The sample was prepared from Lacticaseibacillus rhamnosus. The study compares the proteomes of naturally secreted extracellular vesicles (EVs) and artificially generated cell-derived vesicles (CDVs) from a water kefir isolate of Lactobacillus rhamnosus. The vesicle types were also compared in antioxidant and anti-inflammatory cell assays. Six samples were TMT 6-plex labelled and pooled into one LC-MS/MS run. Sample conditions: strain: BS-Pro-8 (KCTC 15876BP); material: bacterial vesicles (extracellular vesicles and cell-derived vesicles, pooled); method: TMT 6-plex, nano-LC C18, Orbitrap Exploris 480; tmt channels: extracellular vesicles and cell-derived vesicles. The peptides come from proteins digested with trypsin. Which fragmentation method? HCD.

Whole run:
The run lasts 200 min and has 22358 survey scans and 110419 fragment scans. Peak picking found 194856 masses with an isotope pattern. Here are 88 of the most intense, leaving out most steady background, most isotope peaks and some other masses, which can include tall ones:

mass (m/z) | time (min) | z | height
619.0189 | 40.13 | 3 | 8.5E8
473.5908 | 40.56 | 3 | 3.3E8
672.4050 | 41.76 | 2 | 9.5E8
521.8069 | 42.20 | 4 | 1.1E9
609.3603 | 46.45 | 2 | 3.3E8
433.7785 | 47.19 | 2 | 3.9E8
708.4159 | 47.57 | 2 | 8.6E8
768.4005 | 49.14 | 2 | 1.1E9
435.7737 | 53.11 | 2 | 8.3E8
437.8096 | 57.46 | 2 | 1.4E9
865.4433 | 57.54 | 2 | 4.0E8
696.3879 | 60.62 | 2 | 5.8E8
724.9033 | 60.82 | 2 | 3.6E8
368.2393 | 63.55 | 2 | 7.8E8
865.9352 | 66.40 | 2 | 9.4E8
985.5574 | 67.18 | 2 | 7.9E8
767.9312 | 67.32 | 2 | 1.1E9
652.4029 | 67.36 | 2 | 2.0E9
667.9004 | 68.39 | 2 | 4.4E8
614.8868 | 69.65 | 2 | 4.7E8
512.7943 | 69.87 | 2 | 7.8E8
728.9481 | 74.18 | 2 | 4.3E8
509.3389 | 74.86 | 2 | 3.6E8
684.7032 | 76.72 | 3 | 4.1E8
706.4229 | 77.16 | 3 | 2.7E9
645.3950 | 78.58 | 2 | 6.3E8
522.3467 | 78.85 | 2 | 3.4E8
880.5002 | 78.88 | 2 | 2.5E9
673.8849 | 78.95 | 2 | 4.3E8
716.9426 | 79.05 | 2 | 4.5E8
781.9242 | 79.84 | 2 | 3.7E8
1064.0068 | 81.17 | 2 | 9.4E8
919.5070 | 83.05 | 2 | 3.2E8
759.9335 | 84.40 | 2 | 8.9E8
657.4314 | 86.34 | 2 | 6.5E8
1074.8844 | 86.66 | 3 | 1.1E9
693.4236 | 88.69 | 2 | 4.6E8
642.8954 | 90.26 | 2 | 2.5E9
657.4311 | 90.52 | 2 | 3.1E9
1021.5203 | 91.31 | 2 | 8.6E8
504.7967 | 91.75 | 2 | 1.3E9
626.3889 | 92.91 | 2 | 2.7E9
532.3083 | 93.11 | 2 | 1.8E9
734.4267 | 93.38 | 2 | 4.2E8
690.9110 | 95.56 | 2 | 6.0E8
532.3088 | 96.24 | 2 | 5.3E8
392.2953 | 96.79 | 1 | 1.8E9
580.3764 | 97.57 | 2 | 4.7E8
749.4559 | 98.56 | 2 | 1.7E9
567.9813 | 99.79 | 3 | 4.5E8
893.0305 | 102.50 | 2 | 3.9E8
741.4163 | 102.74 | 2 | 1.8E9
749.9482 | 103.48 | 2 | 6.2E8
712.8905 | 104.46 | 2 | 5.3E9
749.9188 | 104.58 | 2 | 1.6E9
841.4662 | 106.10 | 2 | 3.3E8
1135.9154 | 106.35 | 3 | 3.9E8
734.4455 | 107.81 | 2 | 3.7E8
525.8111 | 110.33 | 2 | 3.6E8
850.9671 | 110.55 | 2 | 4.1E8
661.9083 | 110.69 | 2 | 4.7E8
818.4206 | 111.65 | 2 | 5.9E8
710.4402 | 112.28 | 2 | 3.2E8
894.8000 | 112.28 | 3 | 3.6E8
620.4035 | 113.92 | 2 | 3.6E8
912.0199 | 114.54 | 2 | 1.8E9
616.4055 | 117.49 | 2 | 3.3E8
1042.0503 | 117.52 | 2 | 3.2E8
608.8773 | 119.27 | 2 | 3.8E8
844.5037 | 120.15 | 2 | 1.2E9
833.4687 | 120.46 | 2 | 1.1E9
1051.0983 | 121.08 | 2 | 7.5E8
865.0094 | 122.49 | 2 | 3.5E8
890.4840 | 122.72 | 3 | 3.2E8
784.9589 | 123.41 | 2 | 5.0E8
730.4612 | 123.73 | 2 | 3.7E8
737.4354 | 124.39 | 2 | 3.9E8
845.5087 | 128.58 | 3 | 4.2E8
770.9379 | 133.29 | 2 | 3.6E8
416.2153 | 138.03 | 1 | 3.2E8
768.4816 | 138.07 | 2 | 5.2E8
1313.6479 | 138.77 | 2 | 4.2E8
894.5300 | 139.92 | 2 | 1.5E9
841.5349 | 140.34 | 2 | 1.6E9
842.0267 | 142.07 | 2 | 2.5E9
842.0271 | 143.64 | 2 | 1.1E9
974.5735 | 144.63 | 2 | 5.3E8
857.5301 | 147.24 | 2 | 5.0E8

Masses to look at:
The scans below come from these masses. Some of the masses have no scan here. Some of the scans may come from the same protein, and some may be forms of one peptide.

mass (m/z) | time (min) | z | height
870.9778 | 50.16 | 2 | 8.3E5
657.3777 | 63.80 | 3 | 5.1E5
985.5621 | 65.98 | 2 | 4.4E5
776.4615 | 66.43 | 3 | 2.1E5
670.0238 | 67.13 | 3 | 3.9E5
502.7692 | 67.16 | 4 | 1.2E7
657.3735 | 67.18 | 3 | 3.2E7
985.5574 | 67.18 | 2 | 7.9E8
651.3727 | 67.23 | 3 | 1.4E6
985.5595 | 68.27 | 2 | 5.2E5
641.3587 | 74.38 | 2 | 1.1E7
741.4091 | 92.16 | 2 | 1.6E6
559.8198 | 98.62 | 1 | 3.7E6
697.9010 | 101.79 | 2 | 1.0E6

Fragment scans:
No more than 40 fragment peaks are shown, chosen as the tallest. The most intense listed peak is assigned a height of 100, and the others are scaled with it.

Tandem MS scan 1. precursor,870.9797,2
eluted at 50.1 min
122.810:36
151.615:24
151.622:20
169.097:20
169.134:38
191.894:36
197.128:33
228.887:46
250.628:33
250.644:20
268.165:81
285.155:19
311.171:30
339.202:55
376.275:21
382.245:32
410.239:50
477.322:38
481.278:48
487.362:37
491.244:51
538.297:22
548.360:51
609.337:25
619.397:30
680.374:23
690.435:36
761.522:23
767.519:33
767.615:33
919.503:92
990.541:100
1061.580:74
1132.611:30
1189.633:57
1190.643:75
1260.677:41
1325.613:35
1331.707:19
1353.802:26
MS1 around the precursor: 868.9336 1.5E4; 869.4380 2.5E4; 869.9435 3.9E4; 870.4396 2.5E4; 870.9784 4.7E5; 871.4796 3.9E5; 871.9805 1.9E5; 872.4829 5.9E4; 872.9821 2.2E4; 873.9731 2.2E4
First choice: AAAPVAAGAAAGGDAAATK(tmt) - near certain, 99%
Assignments:
169.097: internal AP
169.134: internal PV-CO
197.128: internal PV
268.165: internal APV
311.171: b(4)
339.202: internal AAPV
376.275: y(1)
382.245: a(5)
410.239: b(5)
477.322: y(2)
481.278: b(6)
548.360: y(3)
609.337: b(8)
619.397: y(4)
680.374: b(9)
690.435: y(5)
919.503: y(8)
990.541: y(9)
1061.580: y(10)
1132.611: y(11)
1189.633: y(12)
1190.643: y(12) 13C
1260.677: y(13)
1331.707: y(14)

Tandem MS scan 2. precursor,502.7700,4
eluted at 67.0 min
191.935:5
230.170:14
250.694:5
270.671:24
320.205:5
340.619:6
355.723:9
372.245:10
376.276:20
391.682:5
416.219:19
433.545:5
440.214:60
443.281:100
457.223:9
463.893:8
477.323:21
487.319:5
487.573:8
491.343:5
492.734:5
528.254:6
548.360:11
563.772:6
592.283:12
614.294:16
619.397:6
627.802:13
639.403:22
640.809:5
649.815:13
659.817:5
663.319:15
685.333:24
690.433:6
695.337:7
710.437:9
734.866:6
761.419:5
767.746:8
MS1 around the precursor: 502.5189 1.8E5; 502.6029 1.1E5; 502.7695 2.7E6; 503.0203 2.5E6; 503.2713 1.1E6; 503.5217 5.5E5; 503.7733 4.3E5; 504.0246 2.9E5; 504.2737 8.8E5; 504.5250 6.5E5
Against scan 1, this peptide measures about 267.11 Da heavier. The peaks in common include scan 1's y(1), y(2), y(3), y(4) and y(5).
First choice: (tmt)-AAAPVAAGAAAGGDAAATK(tmt) plus a calcium ion in place of two protons (+37.947 Da), site not determined - very likely, 90%
Assignments:
230.170: whole tag
372.245: b(2)
376.276: y(1)
443.281: b(3)
477.323: y(2)
548.360: y(3)
614.294: y(12)²⁺
619.397: y(4)
639.403: b(5)
640.809: y(13)-H2O²⁺
649.815: y(13)²⁺
685.333: y(14)²⁺
690.433: y(5)
710.437: b(6)
734.866: y(15)²⁺

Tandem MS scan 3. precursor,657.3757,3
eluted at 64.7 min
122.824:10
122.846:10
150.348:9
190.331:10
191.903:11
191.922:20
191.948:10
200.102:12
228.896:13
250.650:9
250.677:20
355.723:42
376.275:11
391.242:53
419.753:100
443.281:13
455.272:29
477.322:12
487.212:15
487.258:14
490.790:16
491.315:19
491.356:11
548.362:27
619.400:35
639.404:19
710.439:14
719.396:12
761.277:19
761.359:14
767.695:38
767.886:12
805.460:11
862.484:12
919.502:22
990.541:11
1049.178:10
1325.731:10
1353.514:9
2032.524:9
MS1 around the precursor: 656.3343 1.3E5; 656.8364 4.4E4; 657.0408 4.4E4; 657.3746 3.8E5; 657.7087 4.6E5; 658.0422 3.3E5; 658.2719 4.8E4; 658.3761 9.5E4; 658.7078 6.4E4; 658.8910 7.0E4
Relative to scan 1, the neutral mass is about 229.16 Da heavier. Shared peaks include scan 1's y(1), y(2), y(3), y(4), y(8) and y(9). Shifted by that mass: that scan's b(5) to 639.404, b(6) to 710.439.
First choice: (tmt)-AAAPVAAGAAAGGDAAATK(tmt) - near certain, 99%
Assignments:
200.102: internal AAG
376.275: y(1)
443.281: b(3)
477.322: y(2)
487.258: y(9)-NH3²⁺
548.362: y(3)
619.400: y(4)
639.404: b(5)
710.439: b(6)
805.460: y(6)
862.484: y(7)
919.502: y(8)
990.541: y(9)

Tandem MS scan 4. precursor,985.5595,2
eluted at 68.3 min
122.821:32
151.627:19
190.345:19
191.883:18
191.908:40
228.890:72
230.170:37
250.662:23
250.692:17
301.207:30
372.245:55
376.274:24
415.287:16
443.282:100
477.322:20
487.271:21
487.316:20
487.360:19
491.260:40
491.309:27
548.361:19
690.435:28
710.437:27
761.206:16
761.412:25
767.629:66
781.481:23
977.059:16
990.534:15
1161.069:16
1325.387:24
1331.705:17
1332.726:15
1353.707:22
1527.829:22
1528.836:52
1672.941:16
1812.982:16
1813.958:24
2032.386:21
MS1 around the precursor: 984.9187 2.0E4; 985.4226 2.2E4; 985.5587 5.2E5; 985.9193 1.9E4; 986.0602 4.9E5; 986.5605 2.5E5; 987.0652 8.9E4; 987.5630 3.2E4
The same neutral mass as scan 3, at another charge, but 4 min later. Recurring here: scan 3's b(3), b(6), y(1), y(2), y(3) and y(9).
First choice: (tmt)-AAAPVAAGAAAGGDAAATK(tmt) - near certain, 99%
Assignments:
230.170: whole tag
301.207: b(1)
372.245: b(2)
376.274: y(1)
415.287: a(3)
443.282: b(3)
477.322: y(2)
548.361: y(3)
690.435: y(5)
710.437: b(6)
781.481: b(7)
990.534: y(9)
1331.705: y(14)
1527.829: y(16)

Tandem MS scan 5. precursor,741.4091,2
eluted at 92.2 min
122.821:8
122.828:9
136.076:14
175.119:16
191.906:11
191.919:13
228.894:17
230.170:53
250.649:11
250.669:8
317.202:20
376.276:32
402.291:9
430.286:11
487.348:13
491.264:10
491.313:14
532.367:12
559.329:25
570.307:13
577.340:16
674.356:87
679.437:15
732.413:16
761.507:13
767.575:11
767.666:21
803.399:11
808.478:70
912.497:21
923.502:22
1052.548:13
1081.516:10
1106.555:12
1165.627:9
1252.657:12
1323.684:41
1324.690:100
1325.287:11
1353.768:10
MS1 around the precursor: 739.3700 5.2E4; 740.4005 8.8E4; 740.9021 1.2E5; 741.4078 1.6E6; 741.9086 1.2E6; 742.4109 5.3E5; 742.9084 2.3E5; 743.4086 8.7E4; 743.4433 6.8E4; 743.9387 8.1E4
First choice: (tmt)-SIEDEFGVK(tmt) - very likely, 90%
Assignments:
230.170: whole tag
317.202: b(1)
376.276: y(1)
402.291: a(2)
430.286: b(2)
532.367: y(3)
559.329: b(3)
674.356: b(4)
679.437: y(4)
732.413: p-H2O²⁺
803.399: b(5)
808.478: y(5)
923.502: y(6)
1052.548: y(7)
1106.555: b(8)
1165.627: y(8)

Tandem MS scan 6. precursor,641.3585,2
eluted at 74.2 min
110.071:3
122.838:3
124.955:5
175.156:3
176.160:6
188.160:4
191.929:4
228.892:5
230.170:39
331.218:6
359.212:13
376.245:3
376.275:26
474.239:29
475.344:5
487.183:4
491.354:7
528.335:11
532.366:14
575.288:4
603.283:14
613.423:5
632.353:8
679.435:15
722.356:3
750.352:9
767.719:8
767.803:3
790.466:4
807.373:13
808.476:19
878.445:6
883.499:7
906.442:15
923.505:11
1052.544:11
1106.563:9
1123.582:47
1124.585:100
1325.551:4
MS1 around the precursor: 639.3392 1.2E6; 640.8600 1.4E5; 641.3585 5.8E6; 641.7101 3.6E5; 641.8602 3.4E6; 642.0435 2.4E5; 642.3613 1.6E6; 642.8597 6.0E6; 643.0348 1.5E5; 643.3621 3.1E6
Relative to scan 5, this peptide measures about 200.10 Da lighter. Shared peaks include scan 5's y(1), y(3), y(4), y(5) and y(6). Shifted by that mass: that scan's b(5) to 603.283 (b(3) here), b(8) to 906.442 (b(6) here).
First choice: (tmt)-EDEFGVK(tmt) - near certain, 99%
Assignments:
230.170: whole tag
331.218: a(1)
359.212: b(1)
376.275: y(1)
474.239: b(2)
475.344: y(2)
532.366: y(3)
575.288: a(3)
603.283: b(3)
632.353: p-H2O²⁺
679.435: y(4)
722.356: a(4)
750.352: b(4)
790.466: y(5)-H2O
807.373: b(5)
808.476: y(5)
878.445: a(6)
906.442: b(6)
923.505: y(6)

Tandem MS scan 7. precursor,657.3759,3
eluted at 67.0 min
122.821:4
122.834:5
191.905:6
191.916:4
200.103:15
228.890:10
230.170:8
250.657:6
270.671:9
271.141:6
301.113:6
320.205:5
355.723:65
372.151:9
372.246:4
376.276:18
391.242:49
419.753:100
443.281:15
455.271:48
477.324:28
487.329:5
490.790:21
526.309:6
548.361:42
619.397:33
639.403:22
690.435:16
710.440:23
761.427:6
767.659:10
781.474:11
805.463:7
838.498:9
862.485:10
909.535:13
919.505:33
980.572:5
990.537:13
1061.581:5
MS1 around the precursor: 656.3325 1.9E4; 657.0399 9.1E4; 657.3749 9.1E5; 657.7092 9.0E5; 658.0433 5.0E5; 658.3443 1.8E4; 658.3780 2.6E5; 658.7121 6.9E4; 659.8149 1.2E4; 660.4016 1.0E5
Same precursor as scan 3, but 2 min later. Recurring here: that scan's y(1), y(2), y(3), y(4), y(6), y(7), y(8) and y(9).
First choice: (tmt)-AAAPVAAGAAAGGDAAATK(tmt) - near certain, 99%
Assignments:
200.103: internal AAG
230.170: whole tag
271.141: internal AAGA
301.113: internal AGGD
372.246: b(2)
376.276: y(1)
443.281: b(3)
477.324: y(2)
548.361: y(3)
619.397: y(4)
639.403: b(5)
690.435: y(5)
710.440: b(6)
781.474: b(7)
805.463: y(6)
838.498: b(8)
862.485: y(7)
909.535: b(9)
919.505: y(8)
980.572: b(10)
990.537: y(9)
1061.581: y(10)

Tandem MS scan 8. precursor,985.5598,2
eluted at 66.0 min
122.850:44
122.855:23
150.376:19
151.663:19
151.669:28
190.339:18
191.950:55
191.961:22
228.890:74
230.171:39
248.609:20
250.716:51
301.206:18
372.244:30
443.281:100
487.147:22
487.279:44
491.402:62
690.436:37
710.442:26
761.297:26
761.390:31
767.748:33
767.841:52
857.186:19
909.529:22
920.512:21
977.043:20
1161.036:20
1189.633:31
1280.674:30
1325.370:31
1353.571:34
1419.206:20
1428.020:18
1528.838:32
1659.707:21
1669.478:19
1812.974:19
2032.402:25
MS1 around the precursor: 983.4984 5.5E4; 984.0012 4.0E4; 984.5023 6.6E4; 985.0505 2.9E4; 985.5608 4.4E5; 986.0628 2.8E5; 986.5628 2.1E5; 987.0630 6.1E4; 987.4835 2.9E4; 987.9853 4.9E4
Same precursor as scan 4, but 2 min earlier. Recurring here: scan 4's b(1), b(2), b(3), b(6) and y(5).
First choice: (tmt)-AAAPVAAGAAAGGDAAATK(tmt) - very likely, 90%
Assignments:
230.171: whole tag
301.206: b(1)
372.244: b(2)
443.281: b(3)
690.436: y(5)
710.442: b(6)
909.529: b(9)
977.043: p-NH3²⁺
1189.633: y(12)
1280.674: b(14)

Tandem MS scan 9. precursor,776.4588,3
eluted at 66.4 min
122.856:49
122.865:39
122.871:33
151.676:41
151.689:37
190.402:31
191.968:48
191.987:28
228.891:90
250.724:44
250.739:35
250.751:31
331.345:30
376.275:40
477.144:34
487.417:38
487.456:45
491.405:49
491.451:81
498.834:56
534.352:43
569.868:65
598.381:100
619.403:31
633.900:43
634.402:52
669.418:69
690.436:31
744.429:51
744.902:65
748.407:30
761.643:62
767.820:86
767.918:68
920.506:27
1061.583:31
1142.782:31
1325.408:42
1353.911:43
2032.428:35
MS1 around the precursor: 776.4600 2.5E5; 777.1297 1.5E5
Relative to scan 7, this peptide measures about 357.25 Da heavier. The peaks in common include scan 7's y(1), y(4), y(5) and y(10).
First choice: (tmt)-K(tmt)AAAPVAAGAAAGGDAAATK(tmt) - very likely, 90%
Assignments:
376.275: y(1)
498.834: b(6)²⁺
534.352: b(7)²⁺
569.868: b(8)²⁺
598.381: b(9)²⁺
619.403: y(4)
633.900: b(10)²⁺
634.402: b(10)²⁺ 13C
669.418: b(11)²⁺
690.436: y(5)
1061.583: y(10)

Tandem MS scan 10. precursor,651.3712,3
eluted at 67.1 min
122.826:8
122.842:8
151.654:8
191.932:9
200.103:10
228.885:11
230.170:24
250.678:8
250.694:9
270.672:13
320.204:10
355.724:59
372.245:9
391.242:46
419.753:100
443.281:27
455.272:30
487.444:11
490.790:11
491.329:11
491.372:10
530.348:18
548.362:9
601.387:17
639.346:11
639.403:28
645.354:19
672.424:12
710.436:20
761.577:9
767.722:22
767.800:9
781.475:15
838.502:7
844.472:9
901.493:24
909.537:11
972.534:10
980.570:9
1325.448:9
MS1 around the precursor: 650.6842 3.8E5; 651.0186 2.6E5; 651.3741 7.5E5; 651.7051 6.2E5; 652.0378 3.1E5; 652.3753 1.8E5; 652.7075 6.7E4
Compared with scan 4, the neutral mass is about 18.01 Da lighter. Recurring here: that scan's b(2), b(3), b(6) and b(7). Moved by the same mass: scan 4's y(3) to 530.348, y(5) to 672.424, y(9) to 972.534.
First choice: (tmt)-AAAPVAAGAAAGGDAAAT(-h2o)K(tmt) - very likely, 85% / another sequence or form - long shot, 15%
Assignments:
200.103: internal AAG
230.170: whole tag
372.245: b(2)
443.281: b(3)
530.348: y(3)
601.387: y(4)
639.403: b(5)
672.424: y(5)
710.436: b(6)
781.475: b(7)
838.502: b(8)
844.472: y(7)
901.493: y(8)
909.537: b(9)
972.534: y(9)
980.570: b(10)

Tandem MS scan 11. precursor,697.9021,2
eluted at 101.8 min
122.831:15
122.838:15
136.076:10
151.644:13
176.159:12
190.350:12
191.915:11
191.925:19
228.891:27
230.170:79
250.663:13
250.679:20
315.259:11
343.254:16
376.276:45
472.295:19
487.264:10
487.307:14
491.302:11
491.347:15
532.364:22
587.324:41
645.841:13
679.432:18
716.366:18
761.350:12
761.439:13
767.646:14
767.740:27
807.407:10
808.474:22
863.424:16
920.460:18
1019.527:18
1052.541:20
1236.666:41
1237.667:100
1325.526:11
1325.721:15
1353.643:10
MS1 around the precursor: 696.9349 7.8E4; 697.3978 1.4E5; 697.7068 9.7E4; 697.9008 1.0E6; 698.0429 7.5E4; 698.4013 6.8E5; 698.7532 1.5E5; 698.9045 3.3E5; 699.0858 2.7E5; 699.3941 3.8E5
Relative to scan 5, this peptide measures about 87.01 Da lighter. The peaks in common include that scan's y(1), y(3), y(4), y(5) and y(7). Shifted by that mass: that scan's b(8) to 1019.527 (b(7) here).
First choice: (tmt)-IEDEFGVK(tmt) - near certain, 99%
Assignments:
230.170: whole tag
315.259: a(1)
343.254: b(1)
376.276: y(1)
472.295: b(2)
532.364: y(3)
587.324: b(3)
679.432: y(4)
716.366: b(4)
808.474: y(5)
863.424: b(5)
920.460: b(6)
1019.527: b(7)
1052.541: y(7)

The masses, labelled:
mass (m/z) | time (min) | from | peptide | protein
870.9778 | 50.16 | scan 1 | AAAPVAAGAAAGGDAAATK(tmt) | rplL
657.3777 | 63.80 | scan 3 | (tmt)-AAAPVAAGAAAGGDAAATK(tmt) | rplL
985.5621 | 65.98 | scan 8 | (tmt)-AAAPVAAGAAAGGDAAATK(tmt) | rplL
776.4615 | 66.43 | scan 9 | (tmt)-K(tmt)AAAPVAAGAAAGGDAAATK(tmt) | rplL
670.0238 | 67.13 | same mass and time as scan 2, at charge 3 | (tmt)-AAAPVAAGAAAGGDAAATK(tmt) plus a calcium ion in place of two protons (+37.947 Da), site not determined | rplL
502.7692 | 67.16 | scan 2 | (tmt)-AAAPVAAGAAAGGDAAATK(tmt) plus a calcium ion in place of two protons (+37.947 Da), site not determined | rplL
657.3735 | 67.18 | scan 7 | (tmt)-AAAPVAAGAAAGGDAAATK(tmt) | rplL
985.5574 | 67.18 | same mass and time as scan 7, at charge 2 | (tmt)-AAAPVAAGAAAGGDAAATK(tmt) | rplL
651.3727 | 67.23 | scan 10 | (tmt)-AAAPVAAGAAAGGDAAAT(-h2o)K(tmt) | rplL
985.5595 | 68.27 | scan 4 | (tmt)-AAAPVAAGAAAGGDAAATK(tmt) | rplL
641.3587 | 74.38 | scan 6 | (tmt)-EDEFGVK(tmt) | rplL
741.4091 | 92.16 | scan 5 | (tmt)-SIEDEFGVK(tmt) | rplL
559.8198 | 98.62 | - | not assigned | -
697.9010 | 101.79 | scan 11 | (tmt)-IEDEFGVK(tmt) | rplL

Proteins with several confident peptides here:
- Scans 1, 2, 3, 4, 5, 6, 7, 8, 9, 10 and 11: 5 peptides of Large ribosomal subunit protein bL12 (rplL, A0A171J6U3). These scans cover residues 26-53 of its 122 residues.